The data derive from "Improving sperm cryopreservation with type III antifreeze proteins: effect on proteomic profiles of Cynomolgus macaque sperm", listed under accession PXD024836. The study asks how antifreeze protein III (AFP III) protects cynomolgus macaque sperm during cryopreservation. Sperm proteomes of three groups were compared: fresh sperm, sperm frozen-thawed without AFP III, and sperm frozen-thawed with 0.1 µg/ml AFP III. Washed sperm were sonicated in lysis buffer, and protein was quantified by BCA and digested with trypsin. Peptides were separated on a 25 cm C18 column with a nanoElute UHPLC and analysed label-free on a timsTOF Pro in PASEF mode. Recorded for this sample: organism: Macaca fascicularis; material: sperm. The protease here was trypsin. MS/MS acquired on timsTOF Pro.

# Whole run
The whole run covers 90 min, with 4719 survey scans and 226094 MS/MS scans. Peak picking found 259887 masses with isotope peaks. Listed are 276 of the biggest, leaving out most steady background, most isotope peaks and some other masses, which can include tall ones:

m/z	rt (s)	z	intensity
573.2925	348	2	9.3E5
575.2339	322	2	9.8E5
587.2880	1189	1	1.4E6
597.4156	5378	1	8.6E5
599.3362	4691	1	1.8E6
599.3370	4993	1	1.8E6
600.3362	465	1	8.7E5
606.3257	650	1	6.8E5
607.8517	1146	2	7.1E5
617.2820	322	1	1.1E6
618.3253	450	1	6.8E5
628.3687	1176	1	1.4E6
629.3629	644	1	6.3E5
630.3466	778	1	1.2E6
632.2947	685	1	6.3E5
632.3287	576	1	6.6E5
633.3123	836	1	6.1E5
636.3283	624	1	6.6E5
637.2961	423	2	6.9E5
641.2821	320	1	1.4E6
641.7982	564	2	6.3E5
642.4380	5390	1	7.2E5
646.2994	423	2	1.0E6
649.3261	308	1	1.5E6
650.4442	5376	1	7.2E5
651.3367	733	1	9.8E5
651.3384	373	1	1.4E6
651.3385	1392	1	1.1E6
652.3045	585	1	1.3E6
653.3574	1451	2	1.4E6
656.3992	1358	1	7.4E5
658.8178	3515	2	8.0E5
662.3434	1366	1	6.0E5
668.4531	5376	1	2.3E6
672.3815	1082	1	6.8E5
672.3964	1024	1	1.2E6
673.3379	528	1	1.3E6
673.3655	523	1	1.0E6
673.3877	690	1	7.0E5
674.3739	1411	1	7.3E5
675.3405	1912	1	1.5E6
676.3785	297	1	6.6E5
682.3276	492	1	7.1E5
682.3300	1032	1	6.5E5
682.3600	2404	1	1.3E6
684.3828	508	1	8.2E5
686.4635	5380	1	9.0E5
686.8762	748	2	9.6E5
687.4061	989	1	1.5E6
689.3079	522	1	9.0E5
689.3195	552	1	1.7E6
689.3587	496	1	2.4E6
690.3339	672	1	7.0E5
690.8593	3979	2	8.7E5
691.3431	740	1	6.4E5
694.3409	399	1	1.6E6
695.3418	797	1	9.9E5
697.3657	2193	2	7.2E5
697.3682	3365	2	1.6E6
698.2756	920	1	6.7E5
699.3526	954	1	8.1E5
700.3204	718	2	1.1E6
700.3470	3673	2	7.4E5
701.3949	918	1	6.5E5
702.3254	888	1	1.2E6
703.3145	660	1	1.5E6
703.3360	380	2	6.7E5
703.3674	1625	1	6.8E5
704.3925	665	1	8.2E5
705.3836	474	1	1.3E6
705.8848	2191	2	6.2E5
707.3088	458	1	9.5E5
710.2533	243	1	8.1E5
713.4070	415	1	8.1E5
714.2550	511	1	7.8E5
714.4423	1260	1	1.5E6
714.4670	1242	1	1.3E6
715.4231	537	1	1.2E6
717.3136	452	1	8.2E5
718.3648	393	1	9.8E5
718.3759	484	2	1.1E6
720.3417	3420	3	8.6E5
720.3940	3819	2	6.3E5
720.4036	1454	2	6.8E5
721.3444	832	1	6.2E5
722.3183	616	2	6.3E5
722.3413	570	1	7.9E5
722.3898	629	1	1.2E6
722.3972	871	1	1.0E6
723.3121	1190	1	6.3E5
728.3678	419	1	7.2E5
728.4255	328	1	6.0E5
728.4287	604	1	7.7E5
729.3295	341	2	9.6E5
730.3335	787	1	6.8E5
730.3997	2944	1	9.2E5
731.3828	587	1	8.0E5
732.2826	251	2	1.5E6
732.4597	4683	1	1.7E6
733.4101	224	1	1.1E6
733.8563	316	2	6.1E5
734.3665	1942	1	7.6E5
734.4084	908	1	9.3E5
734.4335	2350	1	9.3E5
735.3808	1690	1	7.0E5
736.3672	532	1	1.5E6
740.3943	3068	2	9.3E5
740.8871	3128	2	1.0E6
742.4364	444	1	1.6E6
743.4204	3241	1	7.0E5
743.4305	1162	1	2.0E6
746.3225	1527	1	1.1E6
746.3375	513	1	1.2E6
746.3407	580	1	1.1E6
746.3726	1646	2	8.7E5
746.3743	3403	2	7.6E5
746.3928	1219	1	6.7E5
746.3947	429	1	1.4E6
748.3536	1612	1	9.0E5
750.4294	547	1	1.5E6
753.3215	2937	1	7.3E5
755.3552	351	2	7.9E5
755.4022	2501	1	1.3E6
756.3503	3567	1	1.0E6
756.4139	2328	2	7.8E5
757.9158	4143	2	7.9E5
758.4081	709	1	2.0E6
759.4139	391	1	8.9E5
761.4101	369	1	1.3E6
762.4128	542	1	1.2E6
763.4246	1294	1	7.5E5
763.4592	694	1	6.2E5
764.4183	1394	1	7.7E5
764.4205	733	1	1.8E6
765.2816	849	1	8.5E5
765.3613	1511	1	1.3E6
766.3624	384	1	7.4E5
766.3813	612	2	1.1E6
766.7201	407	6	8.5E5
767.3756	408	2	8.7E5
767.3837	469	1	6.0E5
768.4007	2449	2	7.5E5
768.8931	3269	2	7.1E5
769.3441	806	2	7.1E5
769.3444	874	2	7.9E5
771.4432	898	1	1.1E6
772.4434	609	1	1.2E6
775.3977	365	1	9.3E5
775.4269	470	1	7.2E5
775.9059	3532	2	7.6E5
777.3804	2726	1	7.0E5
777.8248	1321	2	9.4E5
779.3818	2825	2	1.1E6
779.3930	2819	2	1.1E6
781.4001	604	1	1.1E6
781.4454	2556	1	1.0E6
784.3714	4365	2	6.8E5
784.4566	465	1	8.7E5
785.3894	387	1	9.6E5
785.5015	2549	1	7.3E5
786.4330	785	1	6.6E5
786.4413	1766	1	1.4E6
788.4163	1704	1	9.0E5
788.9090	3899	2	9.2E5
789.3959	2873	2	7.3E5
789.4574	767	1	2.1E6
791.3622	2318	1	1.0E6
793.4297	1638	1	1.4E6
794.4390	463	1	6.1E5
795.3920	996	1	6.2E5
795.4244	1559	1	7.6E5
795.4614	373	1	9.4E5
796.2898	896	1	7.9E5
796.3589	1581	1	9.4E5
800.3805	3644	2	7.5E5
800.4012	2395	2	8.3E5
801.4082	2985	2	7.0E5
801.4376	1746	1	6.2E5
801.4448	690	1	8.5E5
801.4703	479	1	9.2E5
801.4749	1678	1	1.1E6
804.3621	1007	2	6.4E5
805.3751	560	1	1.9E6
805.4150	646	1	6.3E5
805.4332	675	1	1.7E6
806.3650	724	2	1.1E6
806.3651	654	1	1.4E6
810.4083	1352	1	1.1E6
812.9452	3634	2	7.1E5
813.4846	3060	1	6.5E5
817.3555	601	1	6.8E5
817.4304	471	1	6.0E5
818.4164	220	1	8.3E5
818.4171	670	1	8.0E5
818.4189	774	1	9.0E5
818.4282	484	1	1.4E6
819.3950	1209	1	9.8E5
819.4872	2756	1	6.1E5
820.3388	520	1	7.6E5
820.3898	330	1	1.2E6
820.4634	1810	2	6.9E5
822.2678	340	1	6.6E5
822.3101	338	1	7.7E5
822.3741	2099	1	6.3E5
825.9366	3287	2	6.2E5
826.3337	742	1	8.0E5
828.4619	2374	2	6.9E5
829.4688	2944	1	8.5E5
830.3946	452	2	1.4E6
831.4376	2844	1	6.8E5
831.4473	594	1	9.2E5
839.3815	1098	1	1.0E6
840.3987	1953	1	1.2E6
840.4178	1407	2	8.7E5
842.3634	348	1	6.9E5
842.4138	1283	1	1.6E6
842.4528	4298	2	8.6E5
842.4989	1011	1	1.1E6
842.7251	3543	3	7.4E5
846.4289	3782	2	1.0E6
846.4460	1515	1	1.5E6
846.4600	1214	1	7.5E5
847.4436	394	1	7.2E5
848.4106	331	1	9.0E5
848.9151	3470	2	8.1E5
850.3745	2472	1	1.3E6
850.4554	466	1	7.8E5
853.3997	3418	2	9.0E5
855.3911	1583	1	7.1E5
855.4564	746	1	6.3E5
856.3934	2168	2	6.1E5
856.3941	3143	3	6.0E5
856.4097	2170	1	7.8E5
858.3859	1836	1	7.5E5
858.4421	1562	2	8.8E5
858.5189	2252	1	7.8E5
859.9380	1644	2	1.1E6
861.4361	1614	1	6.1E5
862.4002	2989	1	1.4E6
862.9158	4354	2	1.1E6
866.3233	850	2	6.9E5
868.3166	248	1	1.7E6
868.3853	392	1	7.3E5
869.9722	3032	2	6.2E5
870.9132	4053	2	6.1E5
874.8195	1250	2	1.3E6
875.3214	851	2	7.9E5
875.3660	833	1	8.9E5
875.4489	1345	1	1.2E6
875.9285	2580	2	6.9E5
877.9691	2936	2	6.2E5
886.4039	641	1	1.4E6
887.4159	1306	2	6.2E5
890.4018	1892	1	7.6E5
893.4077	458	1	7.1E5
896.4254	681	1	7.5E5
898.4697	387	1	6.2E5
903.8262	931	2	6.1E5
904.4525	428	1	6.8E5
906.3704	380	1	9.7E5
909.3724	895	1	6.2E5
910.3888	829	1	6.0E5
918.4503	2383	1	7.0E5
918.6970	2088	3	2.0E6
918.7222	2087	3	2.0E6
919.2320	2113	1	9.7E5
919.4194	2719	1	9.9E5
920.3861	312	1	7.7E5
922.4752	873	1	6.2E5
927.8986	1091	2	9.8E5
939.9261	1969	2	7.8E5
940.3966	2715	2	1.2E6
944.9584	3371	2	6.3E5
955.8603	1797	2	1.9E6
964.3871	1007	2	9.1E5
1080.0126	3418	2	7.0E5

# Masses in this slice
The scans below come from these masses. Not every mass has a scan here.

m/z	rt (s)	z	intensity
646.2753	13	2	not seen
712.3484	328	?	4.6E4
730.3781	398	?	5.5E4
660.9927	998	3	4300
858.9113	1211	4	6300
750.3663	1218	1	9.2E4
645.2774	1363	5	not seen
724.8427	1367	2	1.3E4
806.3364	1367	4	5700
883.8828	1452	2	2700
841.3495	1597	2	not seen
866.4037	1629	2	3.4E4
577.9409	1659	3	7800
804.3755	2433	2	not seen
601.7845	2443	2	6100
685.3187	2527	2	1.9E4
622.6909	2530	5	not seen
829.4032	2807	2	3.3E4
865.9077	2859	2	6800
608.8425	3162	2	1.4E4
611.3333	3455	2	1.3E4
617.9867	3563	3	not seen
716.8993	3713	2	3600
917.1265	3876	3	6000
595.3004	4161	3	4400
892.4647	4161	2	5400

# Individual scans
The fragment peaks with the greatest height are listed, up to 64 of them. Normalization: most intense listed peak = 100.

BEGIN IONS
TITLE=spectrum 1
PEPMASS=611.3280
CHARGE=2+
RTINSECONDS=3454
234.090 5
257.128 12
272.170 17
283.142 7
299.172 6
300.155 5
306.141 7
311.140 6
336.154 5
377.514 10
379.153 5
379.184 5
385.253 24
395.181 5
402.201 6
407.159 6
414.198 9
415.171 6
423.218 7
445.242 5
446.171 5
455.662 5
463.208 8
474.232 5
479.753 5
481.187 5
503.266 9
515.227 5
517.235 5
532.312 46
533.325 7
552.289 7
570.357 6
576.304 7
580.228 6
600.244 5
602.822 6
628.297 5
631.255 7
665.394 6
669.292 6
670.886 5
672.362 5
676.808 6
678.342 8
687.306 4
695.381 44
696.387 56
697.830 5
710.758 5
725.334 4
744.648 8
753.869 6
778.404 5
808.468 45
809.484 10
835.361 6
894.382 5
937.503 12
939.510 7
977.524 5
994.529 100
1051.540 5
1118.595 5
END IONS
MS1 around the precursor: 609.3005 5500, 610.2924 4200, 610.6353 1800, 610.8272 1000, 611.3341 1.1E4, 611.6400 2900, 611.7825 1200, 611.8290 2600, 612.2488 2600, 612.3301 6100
Peaks accounted for: 272.170 is y2 +PR | 385.253 is y3 +L | 695.381 is y5 +YF | 808.468 is y6 +L | 937.503 is y7 +E | 994.529 is y8 +G | 414.198 is b4 | 602.822 is p-NH3(2+) | 300.155 is int LGE
Plausible peptides:
#1 NLGELYFLPR (0.99)

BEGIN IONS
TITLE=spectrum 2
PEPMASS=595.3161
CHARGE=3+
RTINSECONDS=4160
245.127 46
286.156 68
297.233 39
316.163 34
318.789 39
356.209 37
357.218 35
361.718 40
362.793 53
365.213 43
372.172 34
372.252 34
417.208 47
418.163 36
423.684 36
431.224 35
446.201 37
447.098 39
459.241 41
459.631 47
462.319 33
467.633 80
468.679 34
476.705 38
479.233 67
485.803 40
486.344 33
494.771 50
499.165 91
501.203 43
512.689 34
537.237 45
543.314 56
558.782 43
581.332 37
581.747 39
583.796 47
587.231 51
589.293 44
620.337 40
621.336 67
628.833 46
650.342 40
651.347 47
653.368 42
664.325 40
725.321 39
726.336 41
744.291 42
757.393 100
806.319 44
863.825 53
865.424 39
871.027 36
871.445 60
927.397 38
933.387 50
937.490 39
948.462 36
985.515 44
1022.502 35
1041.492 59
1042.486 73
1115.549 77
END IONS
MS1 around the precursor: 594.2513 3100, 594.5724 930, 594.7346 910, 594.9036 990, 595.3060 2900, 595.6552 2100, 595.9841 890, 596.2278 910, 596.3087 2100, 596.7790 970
Peaks accounted for: 620.337 is y5 | 757.393 is y6 +H | 1115.549 is y9 +MLN | 650.342 is y11(2+) +LA | 372.172 is b3 +EIE
Plausible peptides:
#1 EIEILAMLNHC(+57.02)SIIK (0.90)

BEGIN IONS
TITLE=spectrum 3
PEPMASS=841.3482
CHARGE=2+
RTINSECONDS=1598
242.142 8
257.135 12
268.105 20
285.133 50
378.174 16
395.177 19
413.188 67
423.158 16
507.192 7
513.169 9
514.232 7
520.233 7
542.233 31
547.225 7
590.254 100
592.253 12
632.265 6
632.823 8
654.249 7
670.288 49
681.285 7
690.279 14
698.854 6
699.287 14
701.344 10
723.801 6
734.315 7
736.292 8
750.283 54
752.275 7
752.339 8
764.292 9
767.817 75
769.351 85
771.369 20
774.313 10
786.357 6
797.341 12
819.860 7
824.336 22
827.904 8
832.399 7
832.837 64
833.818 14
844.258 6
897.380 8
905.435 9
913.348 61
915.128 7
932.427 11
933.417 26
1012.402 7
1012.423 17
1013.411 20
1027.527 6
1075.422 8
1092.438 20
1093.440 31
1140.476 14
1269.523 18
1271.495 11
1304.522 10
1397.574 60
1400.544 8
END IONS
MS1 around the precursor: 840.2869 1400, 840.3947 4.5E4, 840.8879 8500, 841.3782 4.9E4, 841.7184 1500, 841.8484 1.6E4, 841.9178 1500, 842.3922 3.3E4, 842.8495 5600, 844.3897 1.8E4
Peaks accounted for: 378.174 is y3 +C(+57.02)AK | 590.254 is y5 +PD | 750.283 is y6 +C(+57.02) | 913.348 is y7 +Y | 1012.423 is y8 +V | 1140.476 is y9 +Q | 1269.523 is y10 +E | 1397.574 is y11 +Q | 699.287 is y11(2+) | 767.817 is y12(2+) +H | 285.133 is b2 +FH | 413.188 is b3 +Q | 542.233 is b4 +E | 670.288 is b5 +Q | 769.351 is b6 +V | 932.427 is b7 +Y | 1092.438 is b8 +C(+57.02) | 1304.522 is b10 +PD | 690.279 is y11-H2O(2+) | 395.177 is b3-H2O | 752.339 is b6-NH3 | 1075.422 is b8-NH3 | 257.135 is a2 | 514.232 is a4 | 832.837 is p-NH3(2+) | 520.233 is int EQVY
Plausible peptides:
#1 FHQEQVYC(+57.02)PDC(+57.02)AK (0.99)

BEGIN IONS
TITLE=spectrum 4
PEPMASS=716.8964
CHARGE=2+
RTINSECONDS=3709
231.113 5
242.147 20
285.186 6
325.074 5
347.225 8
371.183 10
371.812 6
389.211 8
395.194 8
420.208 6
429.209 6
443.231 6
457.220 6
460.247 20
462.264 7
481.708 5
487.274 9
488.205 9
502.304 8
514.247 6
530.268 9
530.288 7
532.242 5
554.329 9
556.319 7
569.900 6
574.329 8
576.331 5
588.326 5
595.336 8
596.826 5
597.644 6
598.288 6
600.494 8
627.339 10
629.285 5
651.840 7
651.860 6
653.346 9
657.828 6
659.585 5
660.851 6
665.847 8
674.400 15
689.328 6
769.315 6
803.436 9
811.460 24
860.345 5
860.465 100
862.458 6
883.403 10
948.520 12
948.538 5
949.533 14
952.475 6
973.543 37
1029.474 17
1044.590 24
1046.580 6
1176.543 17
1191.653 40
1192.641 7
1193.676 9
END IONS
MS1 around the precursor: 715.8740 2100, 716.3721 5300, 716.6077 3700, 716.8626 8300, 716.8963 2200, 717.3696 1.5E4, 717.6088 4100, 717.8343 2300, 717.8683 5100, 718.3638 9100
Peaks accounted for: 347.225 is y3 +LSK | 674.400 is y6 +VEV | 803.436 is y7 +E | 860.465 is y8 +G | 973.543 is y9 +L | 487.274 is y9(2+) | 1044.590 is y10 +A | 1191.653 is y11 +F | 242.147 is b2 +LQ | 389.211 is b3 +F | 460.247 is b4 +A | 651.840 is y12-NH3(2+) | 443.231 is b4-NH3 | 556.319 is b5-NH3
Plausible peptides:
#1 LQFALGEVEVLSK (0.99)

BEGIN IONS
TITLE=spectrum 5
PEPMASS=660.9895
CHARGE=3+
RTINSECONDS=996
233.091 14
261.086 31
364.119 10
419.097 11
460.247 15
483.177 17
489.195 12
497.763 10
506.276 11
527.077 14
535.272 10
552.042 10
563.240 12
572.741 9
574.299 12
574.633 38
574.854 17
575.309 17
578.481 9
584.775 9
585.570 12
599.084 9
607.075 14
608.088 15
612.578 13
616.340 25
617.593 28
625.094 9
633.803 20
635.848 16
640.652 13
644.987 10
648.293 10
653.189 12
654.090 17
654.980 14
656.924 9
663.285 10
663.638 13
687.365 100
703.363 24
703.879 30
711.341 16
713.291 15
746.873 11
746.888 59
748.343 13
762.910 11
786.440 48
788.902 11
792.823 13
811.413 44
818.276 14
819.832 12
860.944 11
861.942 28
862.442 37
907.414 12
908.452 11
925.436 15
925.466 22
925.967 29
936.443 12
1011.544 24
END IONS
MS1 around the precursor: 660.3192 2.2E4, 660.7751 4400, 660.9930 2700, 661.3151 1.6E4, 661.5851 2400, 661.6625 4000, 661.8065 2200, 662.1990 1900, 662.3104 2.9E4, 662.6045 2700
Peaks accounted for: 616.340 is y5 | 687.365 is y6 +A | 786.440 is y7 +V | 1011.544 is y9 +PQ | 506.276 is y9(2+) | 703.363 is y12(2+) +HEK | 746.888 is y13(2+) +S | 811.413 is y14(2+) +E | 860.944 is y15(2+) +V | 574.299 is y15(3+) | 925.466 is y16(2+) +E | 261.086 is b2 +ME | 489.195 is b4 +VE | 713.291 is b6 +SH | 497.763 is y9-NH3(2+) | 233.091 is a2 | 654.980 is p-H2O(3+) | 483.177 is int ESHE | 925.967 is y16(2+) M+1
Plausible peptides:
#1 MEVESHEKPQVAEALQR (0.99)

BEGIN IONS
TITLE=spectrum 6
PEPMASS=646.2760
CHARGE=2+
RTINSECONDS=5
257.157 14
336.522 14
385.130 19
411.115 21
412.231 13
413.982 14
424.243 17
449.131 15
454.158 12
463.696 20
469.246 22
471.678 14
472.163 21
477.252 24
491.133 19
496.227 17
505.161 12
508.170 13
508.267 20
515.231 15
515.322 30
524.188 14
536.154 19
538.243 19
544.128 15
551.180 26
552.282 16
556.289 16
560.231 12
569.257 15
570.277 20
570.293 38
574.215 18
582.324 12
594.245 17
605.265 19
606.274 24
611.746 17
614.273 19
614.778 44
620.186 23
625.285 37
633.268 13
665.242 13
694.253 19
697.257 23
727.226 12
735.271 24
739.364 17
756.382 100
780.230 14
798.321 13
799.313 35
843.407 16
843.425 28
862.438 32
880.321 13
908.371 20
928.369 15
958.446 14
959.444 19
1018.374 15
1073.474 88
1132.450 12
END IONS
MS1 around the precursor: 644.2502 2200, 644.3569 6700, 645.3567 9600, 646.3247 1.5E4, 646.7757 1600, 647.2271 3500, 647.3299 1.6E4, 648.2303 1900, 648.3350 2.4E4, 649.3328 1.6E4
Peaks accounted for: 412.231 is y3 +HQK | 469.246 is y4 +G | 570.293 is y5 +T | 756.382 is y7 +SV | 843.425 is y8 +S | 958.446 is y9 +D | 1073.474 is y10 +D | 449.131 is b4 | 536.154 is b5 +S | 880.321 is b9 | 257.157 is y2-H2O | 552.282 is y5-H2O | 739.364 is y7-NH3 | 385.130 is b4-CH4SO | 472.163 is b5-CH4SO | 614.273 is p-CH4SO(2+)
Plausible peptides:
#1 AM(+15.99)DDSSVTGHQK (0.99)

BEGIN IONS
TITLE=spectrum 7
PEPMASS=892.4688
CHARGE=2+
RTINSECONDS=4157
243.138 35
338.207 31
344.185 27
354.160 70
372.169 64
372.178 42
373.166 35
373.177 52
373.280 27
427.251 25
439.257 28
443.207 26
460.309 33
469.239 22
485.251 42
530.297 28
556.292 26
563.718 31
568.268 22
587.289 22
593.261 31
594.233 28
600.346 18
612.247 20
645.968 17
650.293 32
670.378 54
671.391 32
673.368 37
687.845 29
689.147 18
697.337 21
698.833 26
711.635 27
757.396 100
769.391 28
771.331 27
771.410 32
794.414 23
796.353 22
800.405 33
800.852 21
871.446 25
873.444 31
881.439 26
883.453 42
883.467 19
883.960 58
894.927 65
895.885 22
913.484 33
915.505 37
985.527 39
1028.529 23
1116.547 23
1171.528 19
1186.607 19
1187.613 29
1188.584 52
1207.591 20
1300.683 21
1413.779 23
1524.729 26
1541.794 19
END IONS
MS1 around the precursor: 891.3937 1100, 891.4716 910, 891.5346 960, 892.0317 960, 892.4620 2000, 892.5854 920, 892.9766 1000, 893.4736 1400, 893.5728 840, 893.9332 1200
Peaks accounted for: 373.280 is y3 +IIK | 460.309 is y4 +S | 757.396 is y6 +HC(+57.02) | 871.446 is y7 +N | 1186.607 is y10 +AML | 1541.794 is y13 +EIL | 771.410 is y13(2+) | 243.138 is b2 +EI | 372.178 is b3 +E | 485.251 is b4 +I | 1524.729 is b13 | 354.160 is b3-H2O | 697.337 is b12-H2O(2+) | 344.185 is a3 | 883.467 is p-H2O(2+) | 883.960 is p-NH3(2+) | 427.251 is int EILA
Plausible peptides:
#1 EIEILAMLNHC(+57.02)SIIK (0.99)

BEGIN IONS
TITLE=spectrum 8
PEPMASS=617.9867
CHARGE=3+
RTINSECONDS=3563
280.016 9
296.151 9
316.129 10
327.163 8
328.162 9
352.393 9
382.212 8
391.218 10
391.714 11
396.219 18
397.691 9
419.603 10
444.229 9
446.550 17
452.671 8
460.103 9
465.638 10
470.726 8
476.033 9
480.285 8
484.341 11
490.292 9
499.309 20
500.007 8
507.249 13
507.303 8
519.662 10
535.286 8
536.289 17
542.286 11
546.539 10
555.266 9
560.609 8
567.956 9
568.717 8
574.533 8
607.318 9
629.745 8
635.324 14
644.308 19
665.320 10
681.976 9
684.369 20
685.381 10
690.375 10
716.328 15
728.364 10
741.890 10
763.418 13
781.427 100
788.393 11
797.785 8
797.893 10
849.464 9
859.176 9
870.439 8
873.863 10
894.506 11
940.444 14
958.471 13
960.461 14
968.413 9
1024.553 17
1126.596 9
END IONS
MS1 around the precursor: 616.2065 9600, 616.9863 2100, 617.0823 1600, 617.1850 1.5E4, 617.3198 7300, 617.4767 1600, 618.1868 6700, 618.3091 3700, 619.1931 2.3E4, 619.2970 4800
Peaks accounted for: 684.369 is y5 | 781.427 is y6 +P | 391.218 is y6(2+) | 894.506 is y7 +L | 741.890 is y12(2+) | 542.286 is b6 | 728.364 is b7 +W | 958.471 is b9 +TE | 480.285 is y4-H2O | 763.418 is y6-H2O | 382.212 is y6-H2O(2+) | 940.444 is b9-H2O | 635.324 is int PWLHT
Plausible peptides:
#1 LGAQATWTELPWLHTK (0.75)

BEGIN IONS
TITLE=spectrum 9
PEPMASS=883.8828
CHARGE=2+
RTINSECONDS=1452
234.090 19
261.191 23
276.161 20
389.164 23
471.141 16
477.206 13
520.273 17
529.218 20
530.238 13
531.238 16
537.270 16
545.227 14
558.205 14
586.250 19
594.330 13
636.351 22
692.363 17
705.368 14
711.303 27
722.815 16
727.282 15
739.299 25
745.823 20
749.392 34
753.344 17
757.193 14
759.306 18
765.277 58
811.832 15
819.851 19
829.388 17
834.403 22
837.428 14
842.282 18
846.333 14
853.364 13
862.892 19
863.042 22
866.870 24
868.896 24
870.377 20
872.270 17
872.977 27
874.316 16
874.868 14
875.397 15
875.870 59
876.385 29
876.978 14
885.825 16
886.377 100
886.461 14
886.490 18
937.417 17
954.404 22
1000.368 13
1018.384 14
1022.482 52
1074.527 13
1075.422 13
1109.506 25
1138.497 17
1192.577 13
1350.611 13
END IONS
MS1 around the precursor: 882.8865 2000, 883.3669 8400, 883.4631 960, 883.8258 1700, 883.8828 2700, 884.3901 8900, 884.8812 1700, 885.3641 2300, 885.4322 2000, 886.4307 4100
Peaks accounted for: 276.161 is y2 +TR | 692.363 is y6 | 749.392 is y7 +G | 1022.482 is y10 +TGD | 1109.506 is y11 +S | 753.344 is y15(2+) | 846.333 is b8 | 1018.384 is b10 +GD | 1075.422 is b11 +G | 1192.577 is y12-H2O | 727.282 is b7-H2O | 1000.368 is b10-H2O | 234.090 is a2 | 874.868 is p-H2O(2+) | 875.397 is p-NH3(2+)
Plausible peptides:
#1 C(+57.02)TSAHTSTGDGTAMITR (0.50)

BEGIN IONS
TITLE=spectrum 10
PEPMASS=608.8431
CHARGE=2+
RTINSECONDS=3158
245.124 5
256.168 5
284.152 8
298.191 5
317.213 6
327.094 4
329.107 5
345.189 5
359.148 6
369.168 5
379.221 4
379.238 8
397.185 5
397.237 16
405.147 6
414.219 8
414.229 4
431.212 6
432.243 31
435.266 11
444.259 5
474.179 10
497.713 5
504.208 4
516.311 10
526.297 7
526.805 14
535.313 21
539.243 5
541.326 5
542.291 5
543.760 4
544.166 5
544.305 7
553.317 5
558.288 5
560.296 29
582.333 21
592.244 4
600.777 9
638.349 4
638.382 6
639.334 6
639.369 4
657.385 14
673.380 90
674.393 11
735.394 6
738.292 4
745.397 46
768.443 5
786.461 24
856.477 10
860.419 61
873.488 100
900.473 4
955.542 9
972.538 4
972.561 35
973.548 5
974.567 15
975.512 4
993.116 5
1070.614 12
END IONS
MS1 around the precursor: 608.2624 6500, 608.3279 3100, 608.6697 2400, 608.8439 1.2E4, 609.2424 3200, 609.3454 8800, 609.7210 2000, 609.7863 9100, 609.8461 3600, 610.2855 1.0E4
Peaks accounted for: 317.213 is y3 +GIK | 432.243 is y4 +N(+0.98) | 560.296 is y5 +Q | 673.380 is y6 +L | 786.461 is y7 +I | 873.488 is y8 +S | 972.561 is y9 +V | 535.313 is y10(2+) +P | 245.124 is b2 +FP | 544.305 is b5 +VSI | 657.385 is b6 +L | 900.473 is b8 +QN(+0.98) | 414.229 is y4-H2O | 856.477 is y8-NH3 | 955.542 is y9-NH3 | 526.805 is y10-NH3(2+) | 526.297 is b5-H2O | 639.369 is b6-H2O | 516.311 is a5 | 397.237 is int PVSI | 638.382 is int PVSILQ
Plausible peptides:
#1 FPVSILQN(+0.98)GIK (0.98)

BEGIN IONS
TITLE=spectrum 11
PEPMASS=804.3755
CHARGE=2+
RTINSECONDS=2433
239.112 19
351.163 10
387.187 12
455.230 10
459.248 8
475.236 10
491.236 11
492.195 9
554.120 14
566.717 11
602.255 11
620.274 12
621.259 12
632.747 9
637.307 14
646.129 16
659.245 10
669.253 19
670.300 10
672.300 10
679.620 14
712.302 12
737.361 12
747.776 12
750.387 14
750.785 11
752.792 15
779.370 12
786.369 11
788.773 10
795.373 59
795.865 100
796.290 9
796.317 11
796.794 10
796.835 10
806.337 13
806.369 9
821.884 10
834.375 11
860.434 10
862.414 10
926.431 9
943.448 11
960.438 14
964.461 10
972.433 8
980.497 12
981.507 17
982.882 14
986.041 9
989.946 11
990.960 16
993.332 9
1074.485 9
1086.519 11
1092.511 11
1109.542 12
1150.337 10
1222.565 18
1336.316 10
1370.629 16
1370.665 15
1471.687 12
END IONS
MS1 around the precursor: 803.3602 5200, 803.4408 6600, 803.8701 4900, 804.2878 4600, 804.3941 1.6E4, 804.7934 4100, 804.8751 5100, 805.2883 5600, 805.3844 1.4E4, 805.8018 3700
Peaks accounted for: 637.307 is y4 | 750.387 is y5 +I | 1222.565 is y9 | 239.112 is b2 +HT | 491.236 is y3-NH3 | 620.274 is y4-NH3 | 860.434 is y6-H2O | 712.302 is b6-H2O | 795.373 is p-H2O(2+) | 795.865 is p-NH3(2+)
Plausible peptides:
#1 HTFNETQIEWFR (0.70)

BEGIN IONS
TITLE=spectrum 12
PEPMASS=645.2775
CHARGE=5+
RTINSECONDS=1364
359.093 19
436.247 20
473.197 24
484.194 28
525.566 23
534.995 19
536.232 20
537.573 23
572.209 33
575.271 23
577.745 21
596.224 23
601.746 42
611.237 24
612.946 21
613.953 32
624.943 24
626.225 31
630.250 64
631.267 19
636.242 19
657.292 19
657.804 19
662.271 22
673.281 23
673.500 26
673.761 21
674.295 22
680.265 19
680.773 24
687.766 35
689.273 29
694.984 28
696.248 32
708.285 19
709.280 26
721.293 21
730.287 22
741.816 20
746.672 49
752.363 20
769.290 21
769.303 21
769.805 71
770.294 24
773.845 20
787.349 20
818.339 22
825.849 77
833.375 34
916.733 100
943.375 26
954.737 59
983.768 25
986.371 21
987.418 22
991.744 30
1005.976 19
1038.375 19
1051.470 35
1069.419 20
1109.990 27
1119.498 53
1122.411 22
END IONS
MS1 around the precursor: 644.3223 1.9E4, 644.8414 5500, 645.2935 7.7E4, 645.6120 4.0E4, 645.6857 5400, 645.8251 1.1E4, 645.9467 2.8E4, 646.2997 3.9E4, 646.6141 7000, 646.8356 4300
Peaks accounted for: 943.375 is y8 | 687.766 is y11(2+) +DC(+57.02)R | 769.303 is y12(2+) +Y | 825.849 is y13(2+) +L | 1119.498 is y18(2+) | 746.672 is y18(3+) | 954.737 is y23(3+) | 1122.411 is b9 | 630.250 is b10(2+) +H | 673.761 is b11(2+) +S | 484.194 is y4-NH3 | 721.293 is b12-H2O(2+)
Plausible peptides:
#1 VC(+57.02)TDYSC(+57.02)VHHSILLYDC(+57.02)RPEESC(+57.02)HGK (0.60)

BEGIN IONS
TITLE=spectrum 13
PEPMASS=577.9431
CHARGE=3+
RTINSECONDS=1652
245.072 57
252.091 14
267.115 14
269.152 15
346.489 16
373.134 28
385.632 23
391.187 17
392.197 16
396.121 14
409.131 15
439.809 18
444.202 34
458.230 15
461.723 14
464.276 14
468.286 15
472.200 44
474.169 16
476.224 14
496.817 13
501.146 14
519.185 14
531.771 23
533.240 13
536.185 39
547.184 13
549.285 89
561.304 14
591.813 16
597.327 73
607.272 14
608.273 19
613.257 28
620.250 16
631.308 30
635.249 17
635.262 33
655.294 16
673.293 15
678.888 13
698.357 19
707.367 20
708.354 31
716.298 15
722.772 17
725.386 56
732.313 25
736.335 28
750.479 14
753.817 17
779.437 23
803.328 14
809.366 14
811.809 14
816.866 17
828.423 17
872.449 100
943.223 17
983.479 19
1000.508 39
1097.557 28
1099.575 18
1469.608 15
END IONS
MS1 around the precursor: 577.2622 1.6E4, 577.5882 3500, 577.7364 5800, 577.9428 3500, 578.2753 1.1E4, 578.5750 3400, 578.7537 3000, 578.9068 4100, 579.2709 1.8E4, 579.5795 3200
Peaks accounted for: 468.286 is y4 | 597.327 is y5 +E | 725.386 is y6 +Q | 872.449 is y7 +F | 1000.508 is y8 +Q | 1097.557 is y9 +P | 549.285 is y9(2+) | 816.866 is y13(2+) | 472.200 is b4 | 635.262 is b5 +Y | 732.313 is b6 +P | 707.367 is y6-H2O | 708.354 is y6-NH3 | 983.479 is y8-NH3 | 444.202 is a4 | 373.134 is int QDE
Plausible peptides:
#1 VQDEYPQFQEALHK (0.99)

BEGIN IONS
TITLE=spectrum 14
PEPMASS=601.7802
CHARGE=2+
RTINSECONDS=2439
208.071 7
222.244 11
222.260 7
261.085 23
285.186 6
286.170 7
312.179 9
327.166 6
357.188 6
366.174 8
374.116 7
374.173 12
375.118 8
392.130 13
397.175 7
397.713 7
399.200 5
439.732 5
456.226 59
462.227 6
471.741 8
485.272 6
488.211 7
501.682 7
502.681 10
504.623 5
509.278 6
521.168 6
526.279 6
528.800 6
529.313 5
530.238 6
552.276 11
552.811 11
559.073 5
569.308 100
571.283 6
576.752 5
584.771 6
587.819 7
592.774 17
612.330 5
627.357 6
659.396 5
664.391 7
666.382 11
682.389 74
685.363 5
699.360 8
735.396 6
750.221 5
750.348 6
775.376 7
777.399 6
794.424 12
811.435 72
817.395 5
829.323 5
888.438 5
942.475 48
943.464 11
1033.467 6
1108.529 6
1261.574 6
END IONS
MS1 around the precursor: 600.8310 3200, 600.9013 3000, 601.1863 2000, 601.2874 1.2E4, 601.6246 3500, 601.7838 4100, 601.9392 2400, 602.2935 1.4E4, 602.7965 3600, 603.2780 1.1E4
Peaks accounted for: 312.179 is y2 +HR | 399.200 is y3 +S | 456.226 is y4 +G | 569.308 is y5 +L | 682.389 is y6 +L | 811.435 is y7 +E | 942.475 is y8 +M | 471.741 is y8(2+) | 261.085 is b2 +EM | 392.130 is b3 +M | 521.168 is b4 +E | 552.276 is y5-NH3 | 664.391 is y6-H2O | 397.713 is y7-NH3(2+) | 374.116 is b3-H2O | 592.774 is p-H2O(2+) | 374.173 is int MEL
Plausible peptides:
#1 EMMELLGSHR (0.99)

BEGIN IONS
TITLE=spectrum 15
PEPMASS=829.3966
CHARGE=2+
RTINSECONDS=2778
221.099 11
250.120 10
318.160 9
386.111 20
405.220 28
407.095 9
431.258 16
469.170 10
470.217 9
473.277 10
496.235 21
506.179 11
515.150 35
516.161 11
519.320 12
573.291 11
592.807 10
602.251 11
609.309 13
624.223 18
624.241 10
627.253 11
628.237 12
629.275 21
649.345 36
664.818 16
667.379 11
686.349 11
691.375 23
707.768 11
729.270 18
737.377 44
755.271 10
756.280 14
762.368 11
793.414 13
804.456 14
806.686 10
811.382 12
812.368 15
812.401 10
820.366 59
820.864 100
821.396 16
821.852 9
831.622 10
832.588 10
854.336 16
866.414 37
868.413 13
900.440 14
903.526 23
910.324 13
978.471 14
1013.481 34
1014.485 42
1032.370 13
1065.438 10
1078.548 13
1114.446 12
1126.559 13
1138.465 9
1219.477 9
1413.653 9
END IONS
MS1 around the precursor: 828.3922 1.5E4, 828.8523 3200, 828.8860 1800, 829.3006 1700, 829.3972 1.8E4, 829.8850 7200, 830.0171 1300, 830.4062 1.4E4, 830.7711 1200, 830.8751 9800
Peaks accounted for: 431.258 is y4 | 691.375 is y6 +M(+15.99)L | 804.456 is y7 +I | 903.526 is y8 +V | 755.271 is b7 | 854.336 is b8 +V | 1114.446 is b10 +IM(+15.99) | 221.099 is a2
Plausible peptides:
#1 (-17.03)-QHSSSNMVIM(+15.99)LIGNK (0.90)
Likely also present: QNC(+57.02)ELFEQLGEYK/2 at m/z 829.37, with 496.235 is y4 | 737.377 is y6 | 866.414 is y7 | 1013.481 is y8

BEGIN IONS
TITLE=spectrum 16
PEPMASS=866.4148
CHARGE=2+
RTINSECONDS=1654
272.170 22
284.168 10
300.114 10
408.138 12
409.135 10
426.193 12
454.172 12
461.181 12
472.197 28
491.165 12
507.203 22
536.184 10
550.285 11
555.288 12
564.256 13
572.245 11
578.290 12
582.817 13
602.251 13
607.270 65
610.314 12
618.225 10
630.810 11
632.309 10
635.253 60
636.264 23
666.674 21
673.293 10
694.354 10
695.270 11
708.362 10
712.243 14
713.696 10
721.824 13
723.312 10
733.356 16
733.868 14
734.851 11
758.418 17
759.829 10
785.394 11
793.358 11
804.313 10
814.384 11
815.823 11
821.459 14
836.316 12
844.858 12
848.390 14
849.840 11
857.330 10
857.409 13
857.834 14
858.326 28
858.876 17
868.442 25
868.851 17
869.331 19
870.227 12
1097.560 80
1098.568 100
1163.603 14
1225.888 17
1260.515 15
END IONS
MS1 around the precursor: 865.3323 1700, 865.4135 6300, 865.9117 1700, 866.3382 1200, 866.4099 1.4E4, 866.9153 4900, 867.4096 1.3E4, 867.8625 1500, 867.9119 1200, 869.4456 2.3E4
Same neutral mass as scan 13, at another charge and at about the same time. The peaks in common include that scan's b4, b5 and y9.
Peaks accounted for: 284.168 is y2 +HK | 1097.560 is y9 | 630.810 is y10(2+) +Y | 472.197 is b4 | 635.253 is b5 +Y | 793.358 is b13(2+) | 708.362 is y6-NH3 | 857.409 is p-H2O(2+) | 1098.568 is y9 M+1
Plausible peptides:
#1 VQDEYPQFQEALHK (0.90)

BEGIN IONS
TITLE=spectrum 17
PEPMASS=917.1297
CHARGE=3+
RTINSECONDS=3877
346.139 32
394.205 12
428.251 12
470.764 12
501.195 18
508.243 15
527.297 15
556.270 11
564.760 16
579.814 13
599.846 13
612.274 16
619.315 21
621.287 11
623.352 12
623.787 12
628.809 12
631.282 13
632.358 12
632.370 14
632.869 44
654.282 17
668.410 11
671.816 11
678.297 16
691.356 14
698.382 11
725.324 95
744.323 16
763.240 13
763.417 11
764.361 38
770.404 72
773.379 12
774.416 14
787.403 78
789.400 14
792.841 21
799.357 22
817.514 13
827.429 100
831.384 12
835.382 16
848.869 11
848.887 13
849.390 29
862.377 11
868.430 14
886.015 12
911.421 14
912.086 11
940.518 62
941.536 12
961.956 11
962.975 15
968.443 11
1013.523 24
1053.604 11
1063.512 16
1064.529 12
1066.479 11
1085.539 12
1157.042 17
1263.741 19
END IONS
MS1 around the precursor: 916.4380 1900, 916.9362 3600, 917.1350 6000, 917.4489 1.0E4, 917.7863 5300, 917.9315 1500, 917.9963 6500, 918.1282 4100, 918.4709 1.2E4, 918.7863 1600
Peaks accounted for: 770.404 is y7 | 827.429 is y8 +G | 940.518 is y9 +L | 470.764 is y9(2+) | 1053.604 is y10 +L | 527.297 is y10(2+) | 1263.741 is y12 +PL | 632.370 is y12(2+) | 346.139 is b3 +VMD | 654.282 is b6 +PNP | 725.324 is b7 +A | 623.352 is y12-H2O(2+) | 508.243 is int PAPNQ | 631.282 is int PNQYQ
Plausible peptides:
#1 VMDPNPAPNQYQMPLLLGPNTPVSR (0.90)

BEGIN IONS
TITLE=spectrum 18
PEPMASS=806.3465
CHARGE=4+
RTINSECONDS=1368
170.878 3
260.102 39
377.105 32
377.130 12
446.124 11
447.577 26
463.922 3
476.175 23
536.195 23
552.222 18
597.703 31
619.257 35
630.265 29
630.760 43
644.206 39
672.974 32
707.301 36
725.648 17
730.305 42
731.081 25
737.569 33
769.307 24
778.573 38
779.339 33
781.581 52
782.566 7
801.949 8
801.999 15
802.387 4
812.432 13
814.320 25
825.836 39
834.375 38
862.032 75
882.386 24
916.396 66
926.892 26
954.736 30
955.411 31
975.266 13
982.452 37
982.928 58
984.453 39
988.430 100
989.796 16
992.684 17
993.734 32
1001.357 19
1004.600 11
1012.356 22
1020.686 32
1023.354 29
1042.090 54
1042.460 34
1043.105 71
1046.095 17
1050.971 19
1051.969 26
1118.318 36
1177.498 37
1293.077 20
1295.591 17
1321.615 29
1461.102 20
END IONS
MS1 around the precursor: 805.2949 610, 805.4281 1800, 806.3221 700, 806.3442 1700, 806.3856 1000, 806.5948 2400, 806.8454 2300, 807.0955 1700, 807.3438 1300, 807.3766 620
Peaks accounted for: 630.265 is y10(2+) | 769.307 is y12(2+) +YD | 825.836 is y13(2+) +L | 882.386 is y14(2+) +L | 1050.971 is y17(2+) +HSI | 862.032 is y21(3+) | 916.396 is y22(3+) +Y | 954.736 is y23(3+) +D | 988.430 is y24(3+) +T | 781.581 is y25(4+) +C(+57.02) | 260.102 is b2 +VC(+57.02) | 476.175 is b4 +TD | 730.305 is b12(2+) | 982.452 is b16(2+) | 1042.460 is y17-NH3(2+) | 834.375 is b14-H2O(2+) | 377.105 is int C(+57.02)TD
Plausible peptides:
#1 VC(+57.02)TDYSC(+57.02)VHHSILLYDC(+57.02)RPEESC(+57.02)HGK (0.90)

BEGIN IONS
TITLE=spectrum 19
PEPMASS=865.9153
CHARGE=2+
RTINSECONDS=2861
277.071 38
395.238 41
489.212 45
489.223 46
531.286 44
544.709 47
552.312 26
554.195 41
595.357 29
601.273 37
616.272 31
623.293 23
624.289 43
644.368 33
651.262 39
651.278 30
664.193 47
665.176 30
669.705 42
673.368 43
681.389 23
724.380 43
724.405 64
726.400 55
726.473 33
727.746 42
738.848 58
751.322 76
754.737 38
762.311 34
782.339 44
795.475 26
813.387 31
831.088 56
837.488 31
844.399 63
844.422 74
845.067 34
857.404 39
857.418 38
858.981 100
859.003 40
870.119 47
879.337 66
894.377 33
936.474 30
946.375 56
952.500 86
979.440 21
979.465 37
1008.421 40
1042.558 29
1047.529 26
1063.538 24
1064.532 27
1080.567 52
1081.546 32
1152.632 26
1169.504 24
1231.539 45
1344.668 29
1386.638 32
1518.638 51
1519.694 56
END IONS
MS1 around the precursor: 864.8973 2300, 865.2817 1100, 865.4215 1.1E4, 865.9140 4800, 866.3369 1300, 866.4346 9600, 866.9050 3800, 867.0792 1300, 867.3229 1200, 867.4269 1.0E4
Peaks accounted for: 724.405 is y6 | 837.488 is y7 +I | 952.500 is y8 +D | 1080.567 is y9 +Q | 651.278 is b5 | 894.377 is b7 +QD | 1063.538 is y9-NH3 | 1386.638 is y11-NH3 | 751.322 is y12-NH3(2+) | 762.311 is b6-NH3 | 624.289 is b10-H2O(2+) | 857.404 is p-NH3(2+) | 1064.532 is y9-NH3 M+1
Plausible peptides:
#1 LVDC(+57.02)YQDISK(+43.01)AFTK (0.30)
#2 LVDC(+57.02)YQDISKAFTK(+43.01) (0.05)

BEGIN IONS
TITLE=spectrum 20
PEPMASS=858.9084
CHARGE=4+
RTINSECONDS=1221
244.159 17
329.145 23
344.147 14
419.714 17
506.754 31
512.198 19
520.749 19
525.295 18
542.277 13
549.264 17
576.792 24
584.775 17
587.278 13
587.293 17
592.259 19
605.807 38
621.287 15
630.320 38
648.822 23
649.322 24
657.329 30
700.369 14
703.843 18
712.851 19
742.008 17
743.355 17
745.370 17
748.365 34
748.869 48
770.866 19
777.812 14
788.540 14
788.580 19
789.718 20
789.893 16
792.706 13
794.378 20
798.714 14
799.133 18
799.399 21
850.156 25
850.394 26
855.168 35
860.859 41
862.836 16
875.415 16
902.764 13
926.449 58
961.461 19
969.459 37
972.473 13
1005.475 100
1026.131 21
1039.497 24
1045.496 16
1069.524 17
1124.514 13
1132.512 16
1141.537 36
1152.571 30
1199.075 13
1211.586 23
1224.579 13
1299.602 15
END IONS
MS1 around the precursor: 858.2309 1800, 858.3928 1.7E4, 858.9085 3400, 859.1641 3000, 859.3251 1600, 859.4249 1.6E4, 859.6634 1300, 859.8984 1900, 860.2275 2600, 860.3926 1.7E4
Peaks accounted for: 542.277 is y6 | 700.369 is y8 +AS | 875.415 is y19(2+) | 969.459 is y21(2+) +ST | 742.008 is y24(3+) +SQA | 798.714 is y26(3+) +LG | 1026.131 is y34(3+) | 525.295 is b5 | 1039.497 is b11 | 1152.571 is b12 +L | 576.792 is b12(2+) | 648.822 is b14(2+) +GS | 712.851 is b15(2+) +Q | 748.365 is b16(2+) +A | 961.461 is y11-H2O | 1132.512 is y25-NH3(2+) | 1224.579 is y27-NH3(2+) | 703.843 is b15-H2O(2+) | 1124.514 is b24-H2O(2+) | 329.145 is int EGAA | 649.322 is b14(2+) M+1 | 748.869 is b16(2+) M+1
Plausible peptides:
#1 KDLPAGEEGAALGSQASTSSSAHLSTAAHASPSGPGK (0.60)

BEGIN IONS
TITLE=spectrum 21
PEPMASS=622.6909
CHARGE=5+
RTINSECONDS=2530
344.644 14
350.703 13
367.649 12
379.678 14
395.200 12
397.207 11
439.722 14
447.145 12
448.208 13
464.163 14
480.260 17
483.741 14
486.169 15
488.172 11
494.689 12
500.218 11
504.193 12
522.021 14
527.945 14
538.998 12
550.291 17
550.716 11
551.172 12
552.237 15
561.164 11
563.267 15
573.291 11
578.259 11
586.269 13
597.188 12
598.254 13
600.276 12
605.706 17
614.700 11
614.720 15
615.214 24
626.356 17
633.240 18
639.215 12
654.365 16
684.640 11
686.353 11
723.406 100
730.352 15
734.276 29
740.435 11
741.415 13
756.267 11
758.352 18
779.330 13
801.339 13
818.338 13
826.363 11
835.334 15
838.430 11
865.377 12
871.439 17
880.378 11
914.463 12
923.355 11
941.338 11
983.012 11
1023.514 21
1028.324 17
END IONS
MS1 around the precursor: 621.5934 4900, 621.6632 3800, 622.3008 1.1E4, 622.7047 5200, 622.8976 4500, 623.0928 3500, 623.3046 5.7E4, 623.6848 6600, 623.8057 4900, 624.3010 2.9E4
Peaks accounted for: no ion series assigned
Plausible peptides: no confident match

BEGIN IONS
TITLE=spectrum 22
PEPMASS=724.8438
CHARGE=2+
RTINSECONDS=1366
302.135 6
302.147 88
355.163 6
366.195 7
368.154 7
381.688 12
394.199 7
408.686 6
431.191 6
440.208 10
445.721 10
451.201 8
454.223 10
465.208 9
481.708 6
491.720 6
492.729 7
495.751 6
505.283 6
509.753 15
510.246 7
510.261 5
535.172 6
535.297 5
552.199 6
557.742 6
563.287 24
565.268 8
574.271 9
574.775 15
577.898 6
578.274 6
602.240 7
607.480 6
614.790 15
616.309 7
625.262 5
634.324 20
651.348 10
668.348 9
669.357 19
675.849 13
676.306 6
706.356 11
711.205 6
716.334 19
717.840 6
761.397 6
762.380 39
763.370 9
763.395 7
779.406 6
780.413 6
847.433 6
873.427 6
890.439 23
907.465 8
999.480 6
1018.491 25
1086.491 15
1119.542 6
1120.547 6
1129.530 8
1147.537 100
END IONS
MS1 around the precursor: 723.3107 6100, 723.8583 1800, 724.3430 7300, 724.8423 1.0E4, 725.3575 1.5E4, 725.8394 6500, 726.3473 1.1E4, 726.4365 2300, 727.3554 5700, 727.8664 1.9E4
Peaks accounted for: 302.147 is y2 +PW | 431.191 is y3 +E | 999.480 is y8 | 563.287 is b5 | 634.324 is b6 +A | 762.380 is b7 +Q | 890.439 is b8 +Q | 445.721 is b8(2+) | 1018.491 is b9 +Q | 509.753 is b9(2+) | 1147.537 is b10 +E | 574.271 is b10(2+) | 616.309 is b6-H2O | 1129.530 is b10-H2O | 565.268 is b10-H2O(2+) | 1119.542 is a10 | 716.334 is p-NH3(2+) | 1120.547 is a10 M+1
Plausible peptides:
#1 NPTHLAQQQEPW (0.99)

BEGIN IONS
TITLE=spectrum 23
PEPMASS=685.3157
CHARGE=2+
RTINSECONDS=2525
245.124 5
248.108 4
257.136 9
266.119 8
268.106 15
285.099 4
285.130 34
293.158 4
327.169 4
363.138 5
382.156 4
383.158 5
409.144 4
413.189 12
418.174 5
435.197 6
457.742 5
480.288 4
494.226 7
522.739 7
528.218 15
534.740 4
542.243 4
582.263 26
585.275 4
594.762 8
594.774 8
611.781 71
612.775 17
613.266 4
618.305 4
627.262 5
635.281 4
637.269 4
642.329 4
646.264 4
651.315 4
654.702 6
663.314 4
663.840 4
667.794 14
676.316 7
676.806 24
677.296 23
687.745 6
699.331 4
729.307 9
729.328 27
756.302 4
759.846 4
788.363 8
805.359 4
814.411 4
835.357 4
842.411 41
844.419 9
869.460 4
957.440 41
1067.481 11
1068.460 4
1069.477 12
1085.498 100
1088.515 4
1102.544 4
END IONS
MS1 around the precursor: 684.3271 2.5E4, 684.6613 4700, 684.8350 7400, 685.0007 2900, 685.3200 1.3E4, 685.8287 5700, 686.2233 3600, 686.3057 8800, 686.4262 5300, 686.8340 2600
Peaks accounted for: 435.197 is y3 +MER | 582.263 is y4 +F | 729.328 is y5 +F | 842.411 is y6 +L | 957.440 is y7 +D | 1085.498 is y8 +Q | 611.781 is y9(2+) +H | 285.130 is b2 +FH | 413.189 is b3 +Q | 528.218 is b4 +D | 788.363 is b6 +LF | 418.174 is y3-NH3 | 1067.481 is y8-H2O | 1068.460 is y8-NH3 | 534.740 is y8-NH3(2+) | 257.136 is a2 | 676.316 is p-H2O(2+) | 676.806 is p-NH3(2+)
Plausible peptides:
#1 FHQDLFFMER (0.99)

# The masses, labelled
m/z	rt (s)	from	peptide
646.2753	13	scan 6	AM(+15.99)DDSSVTGHQK
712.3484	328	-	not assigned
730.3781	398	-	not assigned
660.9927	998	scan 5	MEVESHEKPQVAEALQR
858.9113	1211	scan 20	KDLPAGEEGAALGSQASTSSSAHLSTAAHASPSGPGK (uncertain)
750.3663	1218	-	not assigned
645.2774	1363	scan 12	VC(+57.02)TDYSC(+57.02)VHHSILLYDC(+57.02)RPEESC(+57.02)HGK (uncertain)
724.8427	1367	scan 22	NPTHLAQQQEPW
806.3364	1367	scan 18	VC(+57.02)TDYSC(+57.02)VHHSILLYDC(+57.02)RPEESC(+57.02)HGK
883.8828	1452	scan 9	C(+57.02)TSAHTSTGDGTAMITR (uncertain)
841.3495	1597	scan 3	FHQEQVYC(+57.02)PDC(+57.02)AK
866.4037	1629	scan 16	VQDEYPQFQEALHK
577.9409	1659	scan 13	VQDEYPQFQEALHK
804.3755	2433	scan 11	HTFNETQIEWFR (uncertain)
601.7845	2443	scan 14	EMMELLGSHR
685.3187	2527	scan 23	FHQDLFFMER
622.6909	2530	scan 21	not assigned
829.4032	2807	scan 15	(-17.03)-QHSSSNMVIM(+15.99)LIGNK
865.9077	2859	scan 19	LVDC(+57.02)YQDISK(+43.01)AFTK (only a guess)
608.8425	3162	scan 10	FPVSILQN(+0.98)GIK
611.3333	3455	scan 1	NLGELYFLPR
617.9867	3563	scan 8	LGAQATWTELPWLHTK (uncertain)
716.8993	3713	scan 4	LQFALGEVEVLSK
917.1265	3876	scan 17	VMDPNPAPNQYQMPLLLGPNTPVSR
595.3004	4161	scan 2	EIEILAMLNHC(+57.02)SIIK
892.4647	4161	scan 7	EIEILAMLNHC(+57.02)SIIK